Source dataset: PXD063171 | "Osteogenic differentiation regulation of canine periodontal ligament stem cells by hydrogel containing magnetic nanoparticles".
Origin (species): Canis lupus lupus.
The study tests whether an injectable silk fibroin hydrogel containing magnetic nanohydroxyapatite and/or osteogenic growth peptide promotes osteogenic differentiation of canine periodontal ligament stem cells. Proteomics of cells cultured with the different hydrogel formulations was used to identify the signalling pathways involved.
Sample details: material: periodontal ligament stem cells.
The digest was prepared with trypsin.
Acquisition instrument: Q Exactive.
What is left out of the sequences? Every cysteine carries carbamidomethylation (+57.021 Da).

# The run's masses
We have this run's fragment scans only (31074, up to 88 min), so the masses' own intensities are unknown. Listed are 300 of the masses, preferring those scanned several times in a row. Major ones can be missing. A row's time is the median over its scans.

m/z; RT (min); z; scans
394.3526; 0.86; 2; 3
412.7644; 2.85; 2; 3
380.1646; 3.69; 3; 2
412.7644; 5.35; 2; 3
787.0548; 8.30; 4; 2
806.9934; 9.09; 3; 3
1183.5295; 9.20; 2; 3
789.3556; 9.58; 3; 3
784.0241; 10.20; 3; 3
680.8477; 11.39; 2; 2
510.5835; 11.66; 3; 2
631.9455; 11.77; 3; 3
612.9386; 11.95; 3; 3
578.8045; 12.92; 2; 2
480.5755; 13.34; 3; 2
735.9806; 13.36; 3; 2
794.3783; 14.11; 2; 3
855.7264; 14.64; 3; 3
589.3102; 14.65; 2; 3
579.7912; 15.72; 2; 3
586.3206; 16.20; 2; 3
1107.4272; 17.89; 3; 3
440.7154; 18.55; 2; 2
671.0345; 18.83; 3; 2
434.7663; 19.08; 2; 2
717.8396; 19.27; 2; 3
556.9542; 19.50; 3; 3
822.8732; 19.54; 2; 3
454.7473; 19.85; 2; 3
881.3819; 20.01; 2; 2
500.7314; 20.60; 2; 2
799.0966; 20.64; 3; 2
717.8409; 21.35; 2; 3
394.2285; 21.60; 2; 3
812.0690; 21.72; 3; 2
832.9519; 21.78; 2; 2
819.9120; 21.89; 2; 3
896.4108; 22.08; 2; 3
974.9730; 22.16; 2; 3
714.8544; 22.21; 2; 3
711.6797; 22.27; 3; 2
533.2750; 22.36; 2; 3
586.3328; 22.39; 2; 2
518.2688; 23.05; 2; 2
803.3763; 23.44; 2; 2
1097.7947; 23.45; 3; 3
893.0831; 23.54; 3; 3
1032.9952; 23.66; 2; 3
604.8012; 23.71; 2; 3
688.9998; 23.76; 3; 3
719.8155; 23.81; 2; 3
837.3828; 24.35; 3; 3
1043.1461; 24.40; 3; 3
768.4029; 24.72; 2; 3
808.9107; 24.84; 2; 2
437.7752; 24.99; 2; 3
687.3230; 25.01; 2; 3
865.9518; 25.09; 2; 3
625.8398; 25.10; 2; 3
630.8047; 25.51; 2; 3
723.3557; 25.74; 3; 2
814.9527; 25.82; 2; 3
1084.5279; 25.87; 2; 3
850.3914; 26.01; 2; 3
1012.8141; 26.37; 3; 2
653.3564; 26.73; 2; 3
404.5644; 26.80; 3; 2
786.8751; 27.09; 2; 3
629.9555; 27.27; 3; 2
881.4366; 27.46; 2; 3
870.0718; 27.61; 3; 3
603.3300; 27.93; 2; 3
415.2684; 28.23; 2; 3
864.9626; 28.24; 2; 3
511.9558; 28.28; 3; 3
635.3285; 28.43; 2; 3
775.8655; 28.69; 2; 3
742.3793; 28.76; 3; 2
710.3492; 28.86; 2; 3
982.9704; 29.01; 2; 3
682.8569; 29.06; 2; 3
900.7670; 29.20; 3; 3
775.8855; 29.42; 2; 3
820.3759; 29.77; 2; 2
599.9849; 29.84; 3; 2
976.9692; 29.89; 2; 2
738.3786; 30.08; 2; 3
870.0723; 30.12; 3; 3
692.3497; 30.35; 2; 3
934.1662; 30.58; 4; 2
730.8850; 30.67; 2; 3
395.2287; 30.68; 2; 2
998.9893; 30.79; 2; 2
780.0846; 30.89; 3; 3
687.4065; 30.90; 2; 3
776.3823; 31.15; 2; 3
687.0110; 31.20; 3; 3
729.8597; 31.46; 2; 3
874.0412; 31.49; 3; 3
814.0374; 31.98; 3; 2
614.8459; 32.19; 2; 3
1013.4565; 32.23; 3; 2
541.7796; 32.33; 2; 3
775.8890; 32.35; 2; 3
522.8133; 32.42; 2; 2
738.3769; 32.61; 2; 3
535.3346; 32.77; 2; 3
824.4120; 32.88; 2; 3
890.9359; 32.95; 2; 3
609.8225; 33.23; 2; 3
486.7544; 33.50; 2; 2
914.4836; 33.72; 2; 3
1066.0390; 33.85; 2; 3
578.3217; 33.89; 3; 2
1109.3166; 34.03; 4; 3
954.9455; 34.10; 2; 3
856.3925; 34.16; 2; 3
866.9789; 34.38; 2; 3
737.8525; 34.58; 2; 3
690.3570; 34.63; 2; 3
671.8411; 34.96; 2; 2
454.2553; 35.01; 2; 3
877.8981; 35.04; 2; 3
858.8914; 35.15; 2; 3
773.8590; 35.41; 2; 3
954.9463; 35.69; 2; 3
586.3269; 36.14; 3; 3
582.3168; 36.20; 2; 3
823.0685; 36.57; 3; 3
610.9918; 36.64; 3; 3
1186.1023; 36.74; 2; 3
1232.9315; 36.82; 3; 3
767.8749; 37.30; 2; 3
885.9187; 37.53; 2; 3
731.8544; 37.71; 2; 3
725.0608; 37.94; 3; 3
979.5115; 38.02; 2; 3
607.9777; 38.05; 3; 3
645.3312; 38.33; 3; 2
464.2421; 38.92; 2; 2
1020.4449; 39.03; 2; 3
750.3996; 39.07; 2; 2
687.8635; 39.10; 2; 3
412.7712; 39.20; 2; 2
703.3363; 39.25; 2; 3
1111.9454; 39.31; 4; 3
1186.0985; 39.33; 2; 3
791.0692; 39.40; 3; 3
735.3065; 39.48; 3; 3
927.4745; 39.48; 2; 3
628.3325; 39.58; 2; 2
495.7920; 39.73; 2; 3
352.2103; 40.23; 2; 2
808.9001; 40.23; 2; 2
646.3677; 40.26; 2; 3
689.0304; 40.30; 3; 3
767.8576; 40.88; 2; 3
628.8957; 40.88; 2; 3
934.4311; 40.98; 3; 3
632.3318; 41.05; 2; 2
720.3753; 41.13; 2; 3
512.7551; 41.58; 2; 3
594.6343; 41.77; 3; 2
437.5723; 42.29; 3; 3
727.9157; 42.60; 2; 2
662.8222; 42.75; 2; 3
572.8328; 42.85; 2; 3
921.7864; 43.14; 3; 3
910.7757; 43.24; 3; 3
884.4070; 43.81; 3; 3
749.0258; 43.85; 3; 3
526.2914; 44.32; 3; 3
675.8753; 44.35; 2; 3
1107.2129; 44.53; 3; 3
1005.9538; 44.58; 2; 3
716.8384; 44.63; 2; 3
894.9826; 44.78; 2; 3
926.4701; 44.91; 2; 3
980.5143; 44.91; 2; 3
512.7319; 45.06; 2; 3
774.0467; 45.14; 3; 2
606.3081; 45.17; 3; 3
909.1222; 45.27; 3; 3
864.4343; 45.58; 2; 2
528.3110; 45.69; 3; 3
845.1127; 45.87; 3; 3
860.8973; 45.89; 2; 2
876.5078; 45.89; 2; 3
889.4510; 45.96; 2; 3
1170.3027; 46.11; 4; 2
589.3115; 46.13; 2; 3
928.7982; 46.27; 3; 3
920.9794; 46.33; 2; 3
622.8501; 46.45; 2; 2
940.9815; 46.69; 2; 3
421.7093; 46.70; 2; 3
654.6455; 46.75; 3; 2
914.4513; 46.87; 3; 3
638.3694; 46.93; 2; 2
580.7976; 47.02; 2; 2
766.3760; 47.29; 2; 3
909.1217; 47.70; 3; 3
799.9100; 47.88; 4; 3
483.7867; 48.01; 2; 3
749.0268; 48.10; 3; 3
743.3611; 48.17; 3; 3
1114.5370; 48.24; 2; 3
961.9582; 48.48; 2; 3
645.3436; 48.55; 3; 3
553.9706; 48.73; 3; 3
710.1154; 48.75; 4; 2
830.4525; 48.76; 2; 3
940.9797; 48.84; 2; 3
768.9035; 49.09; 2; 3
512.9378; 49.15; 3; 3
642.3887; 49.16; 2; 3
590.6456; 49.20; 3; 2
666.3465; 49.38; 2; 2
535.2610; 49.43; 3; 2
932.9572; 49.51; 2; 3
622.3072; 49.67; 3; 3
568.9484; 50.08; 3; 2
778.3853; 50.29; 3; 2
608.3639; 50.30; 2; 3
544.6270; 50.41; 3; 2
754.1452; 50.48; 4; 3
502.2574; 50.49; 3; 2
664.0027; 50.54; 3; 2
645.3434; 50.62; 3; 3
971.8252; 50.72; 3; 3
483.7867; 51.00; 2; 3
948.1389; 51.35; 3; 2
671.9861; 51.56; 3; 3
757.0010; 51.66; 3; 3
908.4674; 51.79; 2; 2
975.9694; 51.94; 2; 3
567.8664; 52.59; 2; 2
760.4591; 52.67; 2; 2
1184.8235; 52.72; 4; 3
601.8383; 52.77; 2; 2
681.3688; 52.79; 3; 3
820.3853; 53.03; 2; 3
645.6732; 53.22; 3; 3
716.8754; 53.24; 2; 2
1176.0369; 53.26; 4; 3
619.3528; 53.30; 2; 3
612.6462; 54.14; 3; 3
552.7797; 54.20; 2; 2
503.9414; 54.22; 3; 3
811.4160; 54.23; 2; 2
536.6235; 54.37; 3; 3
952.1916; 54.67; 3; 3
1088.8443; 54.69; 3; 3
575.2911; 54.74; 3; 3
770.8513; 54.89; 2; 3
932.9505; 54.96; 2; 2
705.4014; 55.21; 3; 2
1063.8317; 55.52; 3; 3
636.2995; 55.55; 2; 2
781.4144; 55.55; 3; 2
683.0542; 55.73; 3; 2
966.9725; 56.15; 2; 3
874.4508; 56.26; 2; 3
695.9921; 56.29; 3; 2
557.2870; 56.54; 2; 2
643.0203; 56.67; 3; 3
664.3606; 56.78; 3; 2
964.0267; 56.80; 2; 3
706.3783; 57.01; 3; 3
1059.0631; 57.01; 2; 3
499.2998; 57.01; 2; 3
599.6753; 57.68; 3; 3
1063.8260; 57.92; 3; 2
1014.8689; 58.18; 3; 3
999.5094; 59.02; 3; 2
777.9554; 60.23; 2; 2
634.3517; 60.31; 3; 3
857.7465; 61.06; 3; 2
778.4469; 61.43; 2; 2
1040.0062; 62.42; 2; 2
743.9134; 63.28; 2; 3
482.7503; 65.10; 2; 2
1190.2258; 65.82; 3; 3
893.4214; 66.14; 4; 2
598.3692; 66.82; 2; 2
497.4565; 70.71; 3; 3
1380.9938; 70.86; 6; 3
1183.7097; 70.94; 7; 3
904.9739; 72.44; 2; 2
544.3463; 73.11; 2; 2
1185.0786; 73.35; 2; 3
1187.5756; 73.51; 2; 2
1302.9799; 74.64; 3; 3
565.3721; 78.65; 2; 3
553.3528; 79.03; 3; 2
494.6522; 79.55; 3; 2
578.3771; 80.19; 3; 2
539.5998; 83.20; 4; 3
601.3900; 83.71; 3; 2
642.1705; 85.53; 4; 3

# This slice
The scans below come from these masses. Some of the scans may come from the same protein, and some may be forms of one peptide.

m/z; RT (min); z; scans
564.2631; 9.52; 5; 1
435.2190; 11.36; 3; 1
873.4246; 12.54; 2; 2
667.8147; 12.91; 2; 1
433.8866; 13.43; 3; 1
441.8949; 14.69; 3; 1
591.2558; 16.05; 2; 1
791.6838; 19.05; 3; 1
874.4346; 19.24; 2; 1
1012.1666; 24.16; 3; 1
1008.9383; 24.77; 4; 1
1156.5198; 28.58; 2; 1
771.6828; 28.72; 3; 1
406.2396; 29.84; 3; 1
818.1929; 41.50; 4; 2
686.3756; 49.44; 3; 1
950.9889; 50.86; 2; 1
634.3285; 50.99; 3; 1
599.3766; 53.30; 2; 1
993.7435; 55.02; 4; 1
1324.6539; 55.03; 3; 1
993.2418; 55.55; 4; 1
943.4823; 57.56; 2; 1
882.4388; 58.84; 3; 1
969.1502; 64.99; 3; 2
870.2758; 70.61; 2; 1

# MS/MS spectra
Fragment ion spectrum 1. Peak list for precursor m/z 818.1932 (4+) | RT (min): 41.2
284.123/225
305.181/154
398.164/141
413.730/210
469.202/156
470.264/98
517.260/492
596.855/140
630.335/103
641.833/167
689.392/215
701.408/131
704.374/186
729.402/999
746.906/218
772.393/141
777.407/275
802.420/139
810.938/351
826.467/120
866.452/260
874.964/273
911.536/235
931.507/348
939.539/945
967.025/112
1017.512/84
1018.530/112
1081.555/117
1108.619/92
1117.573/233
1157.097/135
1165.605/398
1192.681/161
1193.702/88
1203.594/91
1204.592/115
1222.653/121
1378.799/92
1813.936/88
Best match: TARPFGVPLPADNALQQN[+0.9840]GQPLRPLVPDASK via the M+1 peak (confidence 90%)
Peak labels: {"729.402": "b_7", "939.539": "b_9", "517.260": "y_5", "1165.605": "y_22^2", "810.938": "y_15^2", "931.507": "y_17^2", "777.407": "y_22^3", "874.964": "y_16^2", "866.452": "y_16-NH3^2", "284.123": "int PAD", "746.906": "y_14^2", "689.392": "y_13^2", "413.730": "b_8^2", "704.374": "b_14^2", "469.202": "int PADNA", "305.181": "y_3", "398.164": "int PADN", "596.855": "y_11^2", "802.420": "y_15-NH3^2", "1157.097": "y_22-NH3^2", "701.408": "a_7", "1222.653": "b_12", "1081.555": "y_20^2", "967.025": "y_18^2", "630.335": "b_6"}

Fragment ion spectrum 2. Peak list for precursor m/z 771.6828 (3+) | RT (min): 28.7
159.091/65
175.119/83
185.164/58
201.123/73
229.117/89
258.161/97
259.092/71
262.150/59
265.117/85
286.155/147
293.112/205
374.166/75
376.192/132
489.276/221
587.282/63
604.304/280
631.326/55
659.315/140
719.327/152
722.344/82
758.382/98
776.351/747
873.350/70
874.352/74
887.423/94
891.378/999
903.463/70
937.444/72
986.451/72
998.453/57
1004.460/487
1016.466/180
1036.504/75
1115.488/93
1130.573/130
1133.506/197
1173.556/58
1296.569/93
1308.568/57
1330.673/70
Best match: VWTSGQVEEYELDGDDINSR via the M+1 peak (confidence 99%)
Peak labels: {"891.378": "y_8", "776.351": "y_7", "1004.460": "y_9", "604.304": "y_5", "489.276": "y_4", "293.112": "int EY", "1133.506": "y_10", "1016.466": "b_9", "719.327": "y_6", "286.155": "b_2", "659.315": "b_6", "376.192": "y_3", "758.382": "b_7", "258.161": "a_2", "887.423": "b_8", "1296.569": "y_11", "1115.488": "y_10-H2O", "229.117": "int VE", "265.117": "int EY-CO", "175.119": "y_1", "374.166": "int TSGQ", "874.352": "y_8-NH3", "201.123": "int VE-CO", "986.451": "y_9-H2O", "259.092": "int EE", "159.091": "immonium W", "587.282": "y_5-NH3", "262.150": "y_2", "998.453": "b_9-H2O", "1308.568": "b_11"}

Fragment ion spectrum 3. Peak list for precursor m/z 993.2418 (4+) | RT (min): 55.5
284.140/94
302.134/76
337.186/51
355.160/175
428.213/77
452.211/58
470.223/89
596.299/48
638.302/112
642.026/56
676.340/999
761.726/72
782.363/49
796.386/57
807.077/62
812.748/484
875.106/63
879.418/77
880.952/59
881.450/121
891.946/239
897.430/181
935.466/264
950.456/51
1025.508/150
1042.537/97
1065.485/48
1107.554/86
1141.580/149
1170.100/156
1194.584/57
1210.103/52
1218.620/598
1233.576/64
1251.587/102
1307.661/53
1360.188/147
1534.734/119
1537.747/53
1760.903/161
Best match: TEAPAPASATPQEPWPGPTTLSPTSRPPWAVDPGFAER (confidence 90%)
Peak labels: {"676.340": "y_6", "1218.620": "y_23^2", "812.748": "y_23^3", "935.466": "y_17^2", "891.946": "y_16^2", "897.430": "b_10", "355.160": "int PQE", "1170.100": "y_22^2", "1141.580": "y_21^2", "1360.188": "y_25^2", "1534.734": "b_15", "1251.587": "b_13", "1042.537": "y_19^2", "284.140": "int PW", "470.223": "b_5", "879.418": "b_10-H2O", "428.213": "int PASAT", "302.134": "b_3", "1233.576": "b_13-H2O", "452.211": "b_5-H2O", "796.386": "b_9", "1210.103": "y_23-NH3^2", "337.186": "int APAP"}

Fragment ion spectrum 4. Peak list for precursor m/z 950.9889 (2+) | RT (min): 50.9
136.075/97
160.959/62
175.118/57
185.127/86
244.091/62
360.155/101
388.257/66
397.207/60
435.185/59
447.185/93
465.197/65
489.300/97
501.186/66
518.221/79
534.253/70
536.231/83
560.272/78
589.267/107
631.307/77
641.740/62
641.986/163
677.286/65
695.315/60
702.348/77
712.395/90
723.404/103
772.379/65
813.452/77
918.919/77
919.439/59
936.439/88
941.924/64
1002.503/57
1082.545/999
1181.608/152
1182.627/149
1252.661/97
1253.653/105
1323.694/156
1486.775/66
Best match: LATEYAAVPFDSFTLQK (confidence 99%)
Peak labels: {"1082.545": "y_9", "1323.694": "y_12", "1181.608": "y_10", "723.404": "y_6", "360.155": "int PFD", "1252.661": "y_11", "136.075": "immonium Y", "489.300": "y_4", "447.185": "int PFDS", "185.127": "b_2", "560.272": "b_5-H2O", "631.307": "b_6-H2O", "702.348": "b_7-H2O", "1486.775": "y_13", "388.257": "y_3", "465.197": "int ATEY", "397.207": "b_4-H2O", "435.185": "int EYAA"}

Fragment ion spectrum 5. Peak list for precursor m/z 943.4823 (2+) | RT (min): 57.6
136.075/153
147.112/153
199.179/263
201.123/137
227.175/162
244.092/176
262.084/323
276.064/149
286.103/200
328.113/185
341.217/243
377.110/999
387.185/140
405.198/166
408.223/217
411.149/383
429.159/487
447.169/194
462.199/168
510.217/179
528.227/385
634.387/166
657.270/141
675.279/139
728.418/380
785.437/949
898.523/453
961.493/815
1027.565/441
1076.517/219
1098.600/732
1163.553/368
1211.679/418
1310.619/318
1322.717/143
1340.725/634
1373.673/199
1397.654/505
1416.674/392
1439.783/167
Best match: ETDTVELAELGPLLEEK (confidence 99%)
Peak labels: {"785.437": "y_7", "1098.600": "y_10", "1340.725": "y_12", "429.159": "b_4-H2O", "898.523": "y_8", "1027.565": "y_9", "1211.679": "y_11", "528.227": "b_5-H2O", "728.418": "y_6", "199.179": "int LL-CO", "447.169": "b_4", "328.113": "b_3-H2O", "1439.783": "y_13", "405.198": "y_3", "227.175": "int LL", "147.112": "y_1", "1322.717": "y_12-H2O", "657.270": "b_6-H2O", "387.185": "y_3-H2O", "675.279": "b_6", "201.123": "int TV"}

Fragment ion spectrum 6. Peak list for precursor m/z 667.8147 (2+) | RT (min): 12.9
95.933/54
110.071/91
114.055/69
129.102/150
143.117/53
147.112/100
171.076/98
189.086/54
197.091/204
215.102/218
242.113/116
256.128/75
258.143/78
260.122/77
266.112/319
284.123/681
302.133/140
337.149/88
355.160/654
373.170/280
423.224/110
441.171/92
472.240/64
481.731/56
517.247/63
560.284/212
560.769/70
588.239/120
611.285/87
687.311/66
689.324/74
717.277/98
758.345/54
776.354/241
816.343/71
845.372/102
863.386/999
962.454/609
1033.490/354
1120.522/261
Best match: [+42.0106]-ATSAVSSEHFEK (confidence 99%)
Peak labels: {"863.386": "y_7", "284.123": "b_3-H2O", "355.160": "b_4-H2O", "962.454": "y_8", "1033.490": "y_9", "373.170": "b_4", "1120.522": "y_10", "776.354": "y_6", "215.102": "b_2", "560.284": "y_4", "197.091": "b_2-H2O", "129.102": "y_1-H2O", "302.133": "b_3", "242.113": "int TSA-H2O", "423.224": "y_3", "845.372": "y_7-H2O", "147.112": "y_1", "171.076": "int TS-H2O", "441.171": "int SSEH", "110.071": "immonium H", "611.285": "y_11^2", "258.143": "y_2-H2O", "260.122": "int TSA", "689.324": "y_5", "560.769": "y_10^2", "114.055": "b_1", "472.240": "b_5", "517.247": "y_9^2", "481.731": "y_8^2", "189.086": "int TS", "758.345": "y_6-H2O"}

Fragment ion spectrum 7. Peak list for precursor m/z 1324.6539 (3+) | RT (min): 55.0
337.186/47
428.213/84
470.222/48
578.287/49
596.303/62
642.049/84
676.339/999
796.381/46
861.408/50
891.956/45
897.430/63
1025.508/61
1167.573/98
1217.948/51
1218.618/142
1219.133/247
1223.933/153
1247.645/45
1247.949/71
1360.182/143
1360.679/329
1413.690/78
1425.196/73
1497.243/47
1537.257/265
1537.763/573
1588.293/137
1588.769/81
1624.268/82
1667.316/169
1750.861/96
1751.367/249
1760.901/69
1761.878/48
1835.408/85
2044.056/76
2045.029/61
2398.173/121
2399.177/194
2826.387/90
Best match: TEAPAPASATPQ[+0.9840]EPWPGPTTLSPTSRPPWAVDPGFAER via the M+1 peak (confidence 40%); or TEAPAPASATPQEPWPGPTTLSPTSRPPWAVDPGFAER via the M+2 peak (confidence 20%)
Peak labels (top candidate): {"676.339": "y_6", "1537.763": "y_28^2", "1360.679": "y_25^2 13C", "1751.367": "y_33^2", "1667.316": "y_31^2", "1223.933": "y_35^3", "1360.182": "y_25^2", "1218.618": "y_23^2", "1588.293": "y_29^2", "1835.408": "y_35^2", "428.213": "int PASAT", "897.430": "b_10", "470.222": "b_5", "1497.243": "b_29-NH3^2", "337.186": "int APAP", "796.381": "b_9", "891.956": "y_16^2"}

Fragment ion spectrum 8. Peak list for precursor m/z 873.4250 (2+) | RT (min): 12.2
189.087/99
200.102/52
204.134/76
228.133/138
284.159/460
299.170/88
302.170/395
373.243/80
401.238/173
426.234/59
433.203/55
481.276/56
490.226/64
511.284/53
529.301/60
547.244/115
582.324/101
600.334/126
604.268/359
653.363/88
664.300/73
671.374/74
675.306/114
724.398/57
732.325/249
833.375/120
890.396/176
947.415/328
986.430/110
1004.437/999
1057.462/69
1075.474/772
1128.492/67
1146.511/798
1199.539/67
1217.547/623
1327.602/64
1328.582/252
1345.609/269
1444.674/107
Best match: TSIVQAAAGGGTGAGGGNN[+0.9840]GK (confidence 90%); or TSIVQAAAGGGTGAGGGN[+0.9840]NGK (confidence 10%)
Peak labels (top candidate): {"1004.437": "y_13", "1146.511": "y_15", "1075.474": "y_14", "1217.547": "y_16", "284.159": "b_3-H2O", "302.170": "b_3", "604.268": "y_7", "947.415": "y_12", "1345.609": "y_17", "1328.582": "y_17-NH3", "732.325": "y_9", "890.396": "y_11", "401.238": "b_4", "228.133": "int VQ", "600.334": "b_6", "833.375": "y_10", "547.244": "y_6", "675.306": "y_8", "986.430": "y_13-H2O", "1444.674": "y_18", "582.324": "b_6-H2O", "189.087": "b_2", "653.363": "b_7-H2O", "299.170": "int VQA", "373.243": "a_4", "204.134": "y_2", "671.374": "b_7", "664.300": "y_17-H2O^2", "1057.462": "y_14-H2O", "1128.492": "y_15-H2O", "1199.539": "y_16-H2O", "490.226": "y_5", "1327.602": "y_17-H2O", "529.301": "b_5", "724.398": "b_8-H2O", "433.203": "y_4", "511.284": "b_5-H2O", "200.102": "int QA"}

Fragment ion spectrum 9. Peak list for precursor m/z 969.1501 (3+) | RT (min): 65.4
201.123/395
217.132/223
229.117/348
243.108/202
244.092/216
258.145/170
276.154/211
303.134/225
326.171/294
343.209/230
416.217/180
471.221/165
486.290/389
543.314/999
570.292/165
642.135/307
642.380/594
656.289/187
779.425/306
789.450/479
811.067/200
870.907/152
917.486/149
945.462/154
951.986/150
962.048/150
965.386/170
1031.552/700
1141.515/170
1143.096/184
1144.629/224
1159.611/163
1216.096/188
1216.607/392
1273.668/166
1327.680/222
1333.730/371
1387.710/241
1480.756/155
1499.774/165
Best match: unknown

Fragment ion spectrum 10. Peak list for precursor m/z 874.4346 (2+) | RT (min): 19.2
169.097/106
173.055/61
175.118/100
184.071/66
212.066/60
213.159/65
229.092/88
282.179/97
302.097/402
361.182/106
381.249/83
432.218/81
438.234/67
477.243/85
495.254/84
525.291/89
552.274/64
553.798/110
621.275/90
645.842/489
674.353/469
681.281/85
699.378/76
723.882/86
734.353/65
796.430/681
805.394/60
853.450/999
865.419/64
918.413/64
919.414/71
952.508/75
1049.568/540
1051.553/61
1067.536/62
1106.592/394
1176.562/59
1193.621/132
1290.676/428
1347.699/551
Best match: DGEVGPSGPVGPPGLAGER (confidence 99%)
Peak labels: {"853.450": "y_9", "796.430": "y_8", "1347.699": "y_15", "1049.568": "y_11", "645.842": "y_14^2", "674.353": "y_15^2", "1290.676": "y_14", "302.097": "b_3", "1106.592": "y_12", "1193.621": "y_13", "553.798": "y_12^2", "361.182": "y_3", "175.118": "y_1", "525.291": "y_11^2", "723.882": "y_16^2", "681.281": "b_8-H2O", "495.254": "int PSGPVG", "432.218": "y_4", "699.378": "y_7", "952.508": "y_10", "438.234": "int PSGPV", "865.419": "precursor-H2O^2", "173.055": "b_2"}

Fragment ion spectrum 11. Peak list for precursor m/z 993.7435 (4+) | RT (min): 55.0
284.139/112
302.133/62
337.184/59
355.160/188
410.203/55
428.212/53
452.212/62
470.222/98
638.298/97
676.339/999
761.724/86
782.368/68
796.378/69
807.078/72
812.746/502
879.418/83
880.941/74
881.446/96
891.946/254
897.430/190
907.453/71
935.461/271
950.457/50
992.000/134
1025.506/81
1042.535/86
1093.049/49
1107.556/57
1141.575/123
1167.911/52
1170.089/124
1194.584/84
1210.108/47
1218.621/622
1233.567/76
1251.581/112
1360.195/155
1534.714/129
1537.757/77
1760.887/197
Best match: TEAPAPASATPQEPWPGPTTLSPTSRPPWAVDPGFAER via the M+2 peak (confidence 90%)
Peak labels: {"676.339": "y_6", "1218.621": "y_23^2", "812.746": "y_23^3", "935.461": "y_17^2", "891.946": "y_16^2", "897.430": "b_10", "355.160": "int PQE", "1360.195": "y_25^2", "992.000": "y_18^2", "1534.714": "b_15", "1170.089": "y_22^2", "1141.575": "y_21^2", "1251.581": "b_13", "284.139": "int PW", "470.222": "b_5", "1042.535": "y_19^2", "879.418": "b_10-H2O", "1233.567": "b_13-H2O", "796.378": "b_9", "452.212": "b_5-H2O", "302.133": "b_3", "337.184": "int APAP", "428.212": "int PASAT", "1093.049": "y_20^2", "1210.108": "y_23-NH3^2"}

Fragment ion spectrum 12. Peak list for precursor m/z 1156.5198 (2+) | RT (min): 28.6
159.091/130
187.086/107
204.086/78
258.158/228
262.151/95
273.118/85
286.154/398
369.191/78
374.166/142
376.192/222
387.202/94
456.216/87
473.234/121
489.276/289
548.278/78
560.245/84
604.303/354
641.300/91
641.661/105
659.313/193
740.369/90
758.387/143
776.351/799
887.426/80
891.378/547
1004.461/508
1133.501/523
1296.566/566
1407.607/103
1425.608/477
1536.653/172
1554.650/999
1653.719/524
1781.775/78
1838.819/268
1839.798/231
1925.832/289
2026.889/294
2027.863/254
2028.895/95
Best match: VWTSGQVEEYELDGDDINSR (confidence 99%)
Peak labels: {"1554.650": "y_13", "776.351": "y_7", "1296.566": "y_11", "891.378": "y_8", "1653.719": "y_14", "1133.501": "y_10", "1004.461": "y_9", "1425.608": "y_12", "286.154": "b_2", "604.303": "y_5", "2026.889": "y_18", "489.276": "y_4", "1925.832": "y_17", "258.158": "a_2", "376.192": "y_3", "659.313": "b_6", "1536.653": "y_13-H2O", "758.387": "b_7", "374.166": "int TSGQ", "159.091": "immonium W", "1407.607": "y_12-H2O", "262.151": "y_2", "387.202": "b_3", "641.300": "b_6-H2O", "740.369": "b_7-H2O", "273.118": "int SGQ", "887.426": "b_8", "1781.775": "y_15", "369.191": "b_3-H2O"}

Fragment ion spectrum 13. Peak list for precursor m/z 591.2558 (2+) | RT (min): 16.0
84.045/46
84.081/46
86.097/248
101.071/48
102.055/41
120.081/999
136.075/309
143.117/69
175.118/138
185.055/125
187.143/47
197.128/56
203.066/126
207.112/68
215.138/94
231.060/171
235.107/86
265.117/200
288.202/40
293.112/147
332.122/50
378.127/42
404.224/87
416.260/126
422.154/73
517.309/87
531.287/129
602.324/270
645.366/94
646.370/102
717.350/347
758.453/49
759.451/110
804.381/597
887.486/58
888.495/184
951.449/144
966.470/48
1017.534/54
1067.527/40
Best match: DDFSDADQLR (confidence 99%)
Peak labels: {"120.081": "immonium F", "804.381": "y_7", "717.350": "y_6", "602.324": "y_5", "86.097": "immonium L/I", "231.060": "b_2", "951.449": "y_8", "175.118": "y_1", "531.287": "y_4", "203.066": "a_2", "416.260": "y_3", "235.107": "int FS", "207.112": "int FS-CO", "101.071": "immonium Q", "84.045": "immonium Q-NH3", "378.127": "b_3", "288.202": "y_2"}
Likely co-fragmented peptide: YEELQITAGR/2 at m/z 590.30, with b_2 293.112, y_4 404.224, b_3 422.154, y_5 517.309, y_6 645.366, y_7 758.453, y_8 887.486

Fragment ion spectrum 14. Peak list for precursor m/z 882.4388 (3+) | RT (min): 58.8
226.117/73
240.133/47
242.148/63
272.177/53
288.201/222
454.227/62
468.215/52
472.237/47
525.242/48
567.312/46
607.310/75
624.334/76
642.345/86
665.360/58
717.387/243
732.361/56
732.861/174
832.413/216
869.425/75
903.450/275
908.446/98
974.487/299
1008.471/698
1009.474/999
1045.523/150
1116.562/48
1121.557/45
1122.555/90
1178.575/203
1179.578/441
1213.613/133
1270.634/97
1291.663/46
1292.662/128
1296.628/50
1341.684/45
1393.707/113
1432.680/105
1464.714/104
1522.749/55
Best match: FSLFGLGGEPGGGGAAGPAAAADGGTVDLR (confidence 90%)
Peak labels: {"974.487": "y_10", "903.450": "y_9", "717.387": "y_7", "288.201": "y_2", "832.413": "y_8", "1045.523": "y_11", "1213.613": "y_13", "1432.680": "b_17", "908.446": "b_9", "1270.634": "y_14", "607.310": "y_13^2", "869.425": "y_21^2", "226.117": "int AGP", "665.360": "b_6", "1116.562": "y_12", "240.133": "int PAA"}

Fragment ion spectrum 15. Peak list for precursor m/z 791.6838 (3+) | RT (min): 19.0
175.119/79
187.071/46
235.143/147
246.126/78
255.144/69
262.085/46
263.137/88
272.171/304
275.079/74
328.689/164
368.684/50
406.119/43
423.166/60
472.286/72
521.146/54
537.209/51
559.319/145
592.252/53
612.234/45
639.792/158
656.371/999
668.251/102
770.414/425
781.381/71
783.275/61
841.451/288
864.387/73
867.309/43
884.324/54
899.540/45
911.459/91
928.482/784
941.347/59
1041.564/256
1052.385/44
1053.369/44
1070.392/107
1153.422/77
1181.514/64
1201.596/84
Best match: VYCNMDTGETCISANPSSIPR via the M+1 peak (confidence 99%)
Peak labels: {"656.371": "y_6", "928.482": "y_9", "770.414": "y_7", "272.171": "y_2", "841.451": "y_8", "1041.564": "y_10", "328.689": "y_6^2", "235.143": "a_2", "559.319": "y_5", "1070.392": "b_9", "668.251": "b_5", "911.459": "y_9-NH3", "263.137": "b_2", "1201.596": "y_11", "175.119": "y_1", "1153.422": "b_10-H2O", "275.079": "int CN", "472.286": "y_4", "255.144": "y_2-NH3", "783.275": "b_6", "423.166": "b_3", "941.347": "b_8", "884.324": "b_7", "521.146": "int CNMD", "537.209": "b_4", "187.071": "int GE", "262.085": "int TC", "1052.385": "b_9-H2O", "1053.369": "b_9-NH3", "406.119": "int CNM"}

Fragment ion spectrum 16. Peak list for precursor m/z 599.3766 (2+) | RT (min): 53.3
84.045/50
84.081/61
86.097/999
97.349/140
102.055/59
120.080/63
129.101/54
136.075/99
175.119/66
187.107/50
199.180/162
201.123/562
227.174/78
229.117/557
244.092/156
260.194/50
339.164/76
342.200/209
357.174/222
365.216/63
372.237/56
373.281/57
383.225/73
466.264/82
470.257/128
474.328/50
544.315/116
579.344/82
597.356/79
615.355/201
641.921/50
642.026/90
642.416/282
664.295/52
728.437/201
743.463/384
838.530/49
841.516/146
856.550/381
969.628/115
Best match: DLIITPATILK (confidence 99%)
Peak labels: {"86.097": "immonium L/I", "201.123": "a_2", "229.117": "b_2", "743.463": "y_7", "856.550": "y_8", "642.416": "y_6", "342.200": "b_3", "199.180": "int LI-CO", "969.628": "y_9", "227.174": "int LI", "383.225": "int ITPA", "84.081": "immonium K-NH3", "373.281": "y_3", "372.237": "y_7^2", "129.101": "y_1-H2O", "260.194": "y_2", "474.328": "y_4", "838.530": "y_8-H2O"}

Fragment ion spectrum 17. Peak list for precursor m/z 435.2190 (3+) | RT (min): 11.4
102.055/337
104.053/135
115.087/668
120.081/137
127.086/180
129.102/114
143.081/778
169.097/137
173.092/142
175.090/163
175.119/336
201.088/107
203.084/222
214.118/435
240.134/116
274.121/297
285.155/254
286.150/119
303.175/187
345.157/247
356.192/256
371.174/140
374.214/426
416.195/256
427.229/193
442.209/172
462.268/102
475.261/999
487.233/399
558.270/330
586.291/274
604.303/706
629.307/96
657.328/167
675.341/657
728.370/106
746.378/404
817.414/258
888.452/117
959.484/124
Best match: AAAMAAAAAETAQR (confidence 99%)
Peak labels: {"475.261": "y_4", "143.081": "b_2", "604.303": "y_5", "115.087": "a_2", "675.341": "y_6", "214.118": "b_3", "374.214": "y_3", "746.378": "y_7", "487.233": "b_6", "102.055": "immonium E", "175.119": "y_1", "558.270": "b_7", "274.121": "int AAM", "586.291": "y_5-H2O", "817.414": "y_8", "416.195": "b_5", "285.155": "int AAAA", "345.157": "b_4", "203.084": "int AM", "303.175": "y_2", "657.328": "y_6-H2O", "175.090": "int AM-CO", "173.092": "int TA", "104.053": "immonium M", "959.484": "y_10", "286.150": "y_2-NH3", "888.452": "y_9", "201.088": "int AE", "728.370": "y_7-H2O", "629.307": "b_8"}

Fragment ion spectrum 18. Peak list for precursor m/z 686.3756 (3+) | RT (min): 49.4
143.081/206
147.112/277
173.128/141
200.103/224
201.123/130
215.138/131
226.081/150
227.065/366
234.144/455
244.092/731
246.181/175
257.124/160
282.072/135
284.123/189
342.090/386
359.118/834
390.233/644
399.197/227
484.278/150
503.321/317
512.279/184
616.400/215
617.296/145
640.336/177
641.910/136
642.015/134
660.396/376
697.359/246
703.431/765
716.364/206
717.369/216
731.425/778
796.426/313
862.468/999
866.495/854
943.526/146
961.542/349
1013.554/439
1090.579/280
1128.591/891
Best match: AAGAQIQGVK[+43.0058]EVMASDLVVK (confidence 90%)
Peak labels: {"862.468": "y_8", "731.425": "y_7", "660.396": "y_6", "961.542": "y_9", "796.426": "b_9", "1090.579": "y_10", "147.112": "y_1", "697.359": "b_8", "399.197": "b_5", "200.103": "b_3", "143.081": "b_2", "512.279": "b_6", "640.336": "b_7", "246.181": "y_2", "257.124": "int GAQ", "943.526": "y_9-H2O", "173.128": "y_3^2"}

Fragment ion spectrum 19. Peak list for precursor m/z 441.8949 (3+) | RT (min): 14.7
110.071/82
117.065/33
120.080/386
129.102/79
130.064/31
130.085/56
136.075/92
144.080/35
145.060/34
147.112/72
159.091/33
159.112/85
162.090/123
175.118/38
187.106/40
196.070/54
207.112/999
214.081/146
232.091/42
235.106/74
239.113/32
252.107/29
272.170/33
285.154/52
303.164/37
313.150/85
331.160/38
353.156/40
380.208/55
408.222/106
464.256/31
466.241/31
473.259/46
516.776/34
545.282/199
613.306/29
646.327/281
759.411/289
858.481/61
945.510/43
Best match: SFGSSVITHNFK (confidence 99%)
Peak labels: {"207.112": "a_2", "120.080": "immonium F", "759.411": "y_6", "646.327": "y_5", "545.282": "y_4", "214.081": "int GSS-H2O", "408.222": "y_3", "159.112": "int SV-CO", "110.071": "immonium H", "129.102": "y_1-H2O", "235.106": "b_2", "147.112": "y_1", "858.481": "y_7", "130.085": "y_1-NH3", "380.208": "y_6^2", "473.259": "y_8^2", "945.510": "y_8", "232.091": "int GSS", "187.106": "int SV", "353.156": "int THN", "331.160": "int GSSV", "516.776": "y_9^2", "145.060": "int GS", "117.065": "int GS-CO", "239.113": "int TH", "466.241": "int ITHN", "464.256": "y_8-H2O^2", "252.107": "int HN"}

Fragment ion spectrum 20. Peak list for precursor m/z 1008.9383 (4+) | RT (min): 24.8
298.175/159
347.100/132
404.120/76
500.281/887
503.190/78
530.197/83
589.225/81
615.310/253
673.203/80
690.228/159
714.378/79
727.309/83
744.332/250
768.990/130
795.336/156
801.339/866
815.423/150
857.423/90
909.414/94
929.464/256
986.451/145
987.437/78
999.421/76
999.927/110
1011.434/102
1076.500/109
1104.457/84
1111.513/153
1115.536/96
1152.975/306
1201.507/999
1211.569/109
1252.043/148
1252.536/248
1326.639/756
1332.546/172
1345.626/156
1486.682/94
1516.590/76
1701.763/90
Best match: IQCQDVLECADPVTPPGECCPVCPHTTGGSNTNFGR via the M+2 peak (confidence 90%)
Peak labels: {"1201.507": "y_22^2", "801.339": "y_22^3", "1152.975": "y_21^2", "744.332": "b_6", "1252.536": "y_23^2 13C", "1332.546": "b_11", "298.175": "int PVT", "1345.626": "y_13", "1111.513": "y_11", "1252.043": "y_23^2", "986.451": "b_8", "347.100": "int CAD", "768.990": "y_21^3", "1011.434": "y_18^2", "909.414": "y_9", "857.423": "b_7", "1701.763": "y_16", "1104.457": "y_20^2", "727.309": "b_6-NH3", "503.190": "int CQDV", "404.120": "int CQD"}

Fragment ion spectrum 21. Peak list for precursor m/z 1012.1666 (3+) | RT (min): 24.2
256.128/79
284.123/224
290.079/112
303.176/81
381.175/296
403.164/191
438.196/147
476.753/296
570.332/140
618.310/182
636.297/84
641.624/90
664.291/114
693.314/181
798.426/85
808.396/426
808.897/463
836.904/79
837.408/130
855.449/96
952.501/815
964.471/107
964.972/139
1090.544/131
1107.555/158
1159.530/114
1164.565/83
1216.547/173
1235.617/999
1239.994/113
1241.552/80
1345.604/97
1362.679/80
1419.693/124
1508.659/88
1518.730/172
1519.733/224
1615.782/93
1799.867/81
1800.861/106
Best match: GPQGLQGQQGGVGPTGPPGEPGEPGPMGPIGAR (confidence 90%)
Peak labels: {"1235.617": "y_13", "952.501": "y_10", "808.897": "y_17^2 13C", "808.396": "y_17^2", "381.175": "int PPGE", "476.753": "y_10^2", "1519.733": "y_16 13C", "284.123": "int PGE", "618.310": "y_13^2", "1518.730": "y_16", "1107.555": "b_12", "438.196": "int PGEPG", "570.332": "y_6", "964.972": "y_21^2 13C", "837.408": "y_18^2 13C", "1419.693": "b_16", "964.471": "y_21^2", "1800.861": "b_20 13C", "855.449": "y_9", "1615.782": "y_17", "798.426": "y_8", "1164.565": "b_13", "303.176": "y_3", "1799.867": "b_20", "1362.679": "b_15", "256.128": "int GPT", "836.904": "y_18^2"}

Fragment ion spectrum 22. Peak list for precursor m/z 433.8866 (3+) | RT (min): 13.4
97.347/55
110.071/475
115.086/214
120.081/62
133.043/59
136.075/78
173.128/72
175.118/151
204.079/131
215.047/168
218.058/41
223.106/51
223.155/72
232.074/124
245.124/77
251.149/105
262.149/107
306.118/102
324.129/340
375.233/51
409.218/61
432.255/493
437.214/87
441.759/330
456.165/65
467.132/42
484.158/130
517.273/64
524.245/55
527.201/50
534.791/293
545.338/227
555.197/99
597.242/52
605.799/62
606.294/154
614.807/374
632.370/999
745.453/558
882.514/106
Best match: ACGEHLSLGLSR (confidence 99%)
Peak labels: {"632.370": "y_6", "745.453": "y_7", "432.255": "y_4", "110.071": "immonium H", "614.807": "y_11^2", "324.129": "int GEH", "441.759": "y_8^2", "534.791": "y_10^2", "545.338": "y_5", "606.294": "y_11-NH3^2", "175.118": "y_1", "204.079": "a_2", "484.158": "int CGEH", "232.074": "b_2", "262.149": "y_2", "882.514": "y_8", "251.149": "int HL", "306.118": "int GEH-H2O", "555.197": "b_5", "437.214": "int GEHL", "245.124": "y_2-NH3", "223.155": "int HL-CO", "605.799": "y_11-H2O^2", "133.043": "immonium C(cam)", "375.233": "y_3", "527.201": "a_5", "218.058": "int CG"}

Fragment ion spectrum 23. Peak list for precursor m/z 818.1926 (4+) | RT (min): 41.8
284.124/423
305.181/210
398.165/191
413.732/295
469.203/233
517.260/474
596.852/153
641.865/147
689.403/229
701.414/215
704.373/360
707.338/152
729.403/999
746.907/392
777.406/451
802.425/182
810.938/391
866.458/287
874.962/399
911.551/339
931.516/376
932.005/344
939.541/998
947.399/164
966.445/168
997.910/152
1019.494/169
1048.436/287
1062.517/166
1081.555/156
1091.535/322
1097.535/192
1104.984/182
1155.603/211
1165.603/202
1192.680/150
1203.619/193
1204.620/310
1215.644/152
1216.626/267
Best match: TARPFGVPLPADNALQQN[+0.9840]GQPLRPLVPDASK via the M+1 peak (confidence 90%)
Peak labels: {"729.403": "b_7", "939.541": "b_9", "517.260": "y_5", "777.406": "y_22^3", "284.124": "int PAD", "874.962": "y_16^2", "746.907": "y_14^2", "810.938": "y_15^2", "931.516": "y_17^2", "704.373": "b_14^2", "413.732": "b_8^2", "866.458": "y_16-NH3^2", "469.203": "int PADNA", "689.403": "y_13^2", "305.181": "y_3", "1165.603": "y_22^2", "398.165": "int PADN", "802.425": "y_15-NH3^2", "1081.555": "y_20^2", "596.852": "y_11^2"}

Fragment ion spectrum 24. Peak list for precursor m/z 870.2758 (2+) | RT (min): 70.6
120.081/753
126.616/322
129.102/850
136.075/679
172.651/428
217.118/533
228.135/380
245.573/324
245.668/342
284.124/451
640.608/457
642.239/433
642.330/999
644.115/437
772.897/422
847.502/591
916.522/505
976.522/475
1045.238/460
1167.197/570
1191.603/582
Best match: unknown

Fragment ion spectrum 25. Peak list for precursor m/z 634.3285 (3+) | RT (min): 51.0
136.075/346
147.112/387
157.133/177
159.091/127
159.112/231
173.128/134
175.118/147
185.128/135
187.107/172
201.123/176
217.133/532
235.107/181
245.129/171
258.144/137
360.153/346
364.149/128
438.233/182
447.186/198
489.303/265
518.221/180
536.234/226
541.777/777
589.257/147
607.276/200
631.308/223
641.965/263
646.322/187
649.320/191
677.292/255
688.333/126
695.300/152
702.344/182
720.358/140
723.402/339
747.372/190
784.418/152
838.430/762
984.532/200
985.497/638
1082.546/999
The same neutral mass as scan 4, in a different charge state and at about the same time. Recurring here: scan 4's b_2, y_4, y_6 and y_9.
Best match: LATEYAAVPFDSFTLQK (confidence 99%)
Peak labels: {"1082.546": "y_9", "541.777": "y_9^2", "838.430": "y_7", "985.497": "y_8", "217.133": "int PF-CO", "147.112": "y_1", "136.075": "immonium Y", "360.153": "int PFD", "723.402": "y_6", "489.303": "y_4", "631.308": "b_6-H2O", "447.186": "int PFDS", "649.320": "b_6", "702.344": "b_7-H2O", "235.107": "int YA", "157.133": "a_2", "245.129": "int PF", "695.300": "int PFDSFT", "720.358": "b_7", "258.144": "y_2-NH3", "185.128": "b_2", "364.149": "int EYA"}

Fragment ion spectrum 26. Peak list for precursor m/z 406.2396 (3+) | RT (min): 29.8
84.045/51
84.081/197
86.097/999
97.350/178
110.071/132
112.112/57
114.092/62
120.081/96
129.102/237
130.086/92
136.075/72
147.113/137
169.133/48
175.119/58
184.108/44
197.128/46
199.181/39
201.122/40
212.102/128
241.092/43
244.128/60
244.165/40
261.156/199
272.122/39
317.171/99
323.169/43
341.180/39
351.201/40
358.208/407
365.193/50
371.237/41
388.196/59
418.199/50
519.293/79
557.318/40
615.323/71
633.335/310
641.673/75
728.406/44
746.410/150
Best match: [+26.0157]-ELHINLIPNK (confidence 85%)
Peak labels: {"86.097": "immonium L/I", "358.208": "y_3", "633.335": "b_5", "129.102": "y_1-H2O", "261.156": "y_2", "84.081": "immonium K-NH3", "147.113": "y_1", "110.071": "immonium H", "212.102": "int PN", "317.171": "b_5^2", "130.086": "y_1-NH3", "519.293": "b_4", "615.323": "b_5-H2O", "244.128": "y_2-NH3", "388.196": "b_3-H2O", "84.045": "immonium E-H2O", "365.193": "int HIN", "184.108": "int PN-CO", "728.406": "b_6-H2O", "341.180": "y_3-NH3"}

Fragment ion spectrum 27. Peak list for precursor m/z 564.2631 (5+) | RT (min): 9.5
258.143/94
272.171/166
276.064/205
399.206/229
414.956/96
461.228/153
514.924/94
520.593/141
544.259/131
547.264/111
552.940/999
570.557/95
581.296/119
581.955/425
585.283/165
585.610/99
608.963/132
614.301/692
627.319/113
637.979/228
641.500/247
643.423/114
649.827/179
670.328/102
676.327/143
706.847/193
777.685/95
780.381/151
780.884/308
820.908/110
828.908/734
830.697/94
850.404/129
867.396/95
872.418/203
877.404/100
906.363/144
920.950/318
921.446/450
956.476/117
Best match: VASASAGSCDAPSPFNHRPGSHLDSHR (confidence 99%)
Peak labels: {"552.940": "y_14^3", "828.908": "y_14^2", "614.301": "y_16^3", "921.446": "y_16^2 13C", "581.955": "y_15^3", "920.950": "y_16^2", "399.206": "y_3", "637.979": "y_17^3", "276.064": "int CD", "872.418": "y_15^2", "706.847": "y_12^2", "649.827": "y_11^2", "780.381": "y_13^2", "906.363": "b_10", "676.327": "y_18^3", "520.593": "y_13^3", "581.296": "y_10^2", "956.476": "y_17^2", "627.319": "y_5", "777.685": "y_21^3", "258.143": "b_3"}

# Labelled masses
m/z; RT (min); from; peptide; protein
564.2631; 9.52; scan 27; VASASAGSCDAPSPFNHRPGSHLDSHR; PDLIM7
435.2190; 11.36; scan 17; AAAMAAAAAETAQR; NDFIP2
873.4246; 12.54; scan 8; TSIVQAAAGGGTGAGGGNN[+0.9840]GK (site uncertain); PDLIM7
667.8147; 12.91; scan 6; [+42.0106]-ATSAVSSEHFEK; VTI1B
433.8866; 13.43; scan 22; ACGEHLSLGLSR; PDLIM7
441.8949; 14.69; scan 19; SFGSSVITHNFK; AQP1
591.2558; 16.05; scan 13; DDFSDADQLR; NDFIP2
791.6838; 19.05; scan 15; VYCNMDTGETCISANPSSIPR via the M+1 peak; COL5A2
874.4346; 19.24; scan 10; DGEVGPSGPVGPPGLAGER; COL5A2
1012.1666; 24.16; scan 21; GPQGLQGQQGGVGPTGPPGEPGEPGPMGPIGAR; COL5A2
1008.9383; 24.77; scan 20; IQCQDVLECADPVTPPGECCPVCPHTTGGSNTNFGR via the M+2 peak; COL5A2
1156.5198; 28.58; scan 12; VWTSGQVEEYELDGDDINSR; AQP1
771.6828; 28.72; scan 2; VWTSGQVEEYELDGDDINSR via the M+1 peak; AQP1
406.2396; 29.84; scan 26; [+26.0157]-ELHINLIPNK; HSP90AA1
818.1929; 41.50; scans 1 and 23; TARPFGVPLPADNALQQN[+0.9840]GQPLRPLVPDASK via the M+1 peak; PDLIM7
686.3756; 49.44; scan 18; AAGAQIQGVK[+43.0058]EVMASDLVVK; NNT
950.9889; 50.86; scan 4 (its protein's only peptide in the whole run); LATEYAAVPFDSFTLQK; CSGALNACT1 (rests on one peptide)
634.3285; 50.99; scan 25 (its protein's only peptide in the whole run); LATEYAAVPFDSFTLQK; CSGALNACT1 (rests on one peptide)
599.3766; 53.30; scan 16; DLIITPATILK; BCAT1
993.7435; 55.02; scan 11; TEAPAPASATPQEPWPGPTTLSPTSRPPWAVDPGFAER via the M+2 peak; PDLIM7
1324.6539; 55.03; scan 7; TEAPAPASATPQ[+0.9840]EPWPGPTTLSPTSRPPWAVDPGFAER via the M+1 peak (only a guess); PDLIM7, if the peptide is right
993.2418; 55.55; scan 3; TEAPAPASATPQEPWPGPTTLSPTSRPPWAVDPGFAER; PDLIM7
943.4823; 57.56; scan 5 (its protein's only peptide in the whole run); ETDTVELAELGPLLEEK; ADIPOR1 (rests on one peptide)
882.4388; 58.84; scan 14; FSLFGLGGEPGGGGAAGPAAAADGGTVDLR; BPNT2
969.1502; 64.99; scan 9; no label; -
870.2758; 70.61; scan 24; no label; -

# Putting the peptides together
- Scans 1, 3, 8, 11, 22, 23 and 27: 5 peptides of Drebrin (PDLIM7, A0A8C0M6F0). These scans cover residues 72-83, 115-145, 196-233, 259-279 and 729-755 of its 1080 residues. Scan 7 may belong here too.
- Scans 2, 12 and 19: 2 peptides of Aquaporin-1 (AQP1, Q9N2J4). These scans cover residues 198-209 and 246-265 of its 271 residues.
- Scans 10, 15, 20 and 21: 4 peptides of Collagen type V alpha 2 chain (COL5A2, A0A8C0N620). These scans cover residues 74-109, 222-254, 647-665 and 1326-1346 of its 1499 residues.
- Scans 13 and 17: 2 peptides of Nedd4 family interacting protein 2 (NDFIP2, A0A8P0N7Y9). These scans cover residues 249-262 and 272-281 of its 391 residues.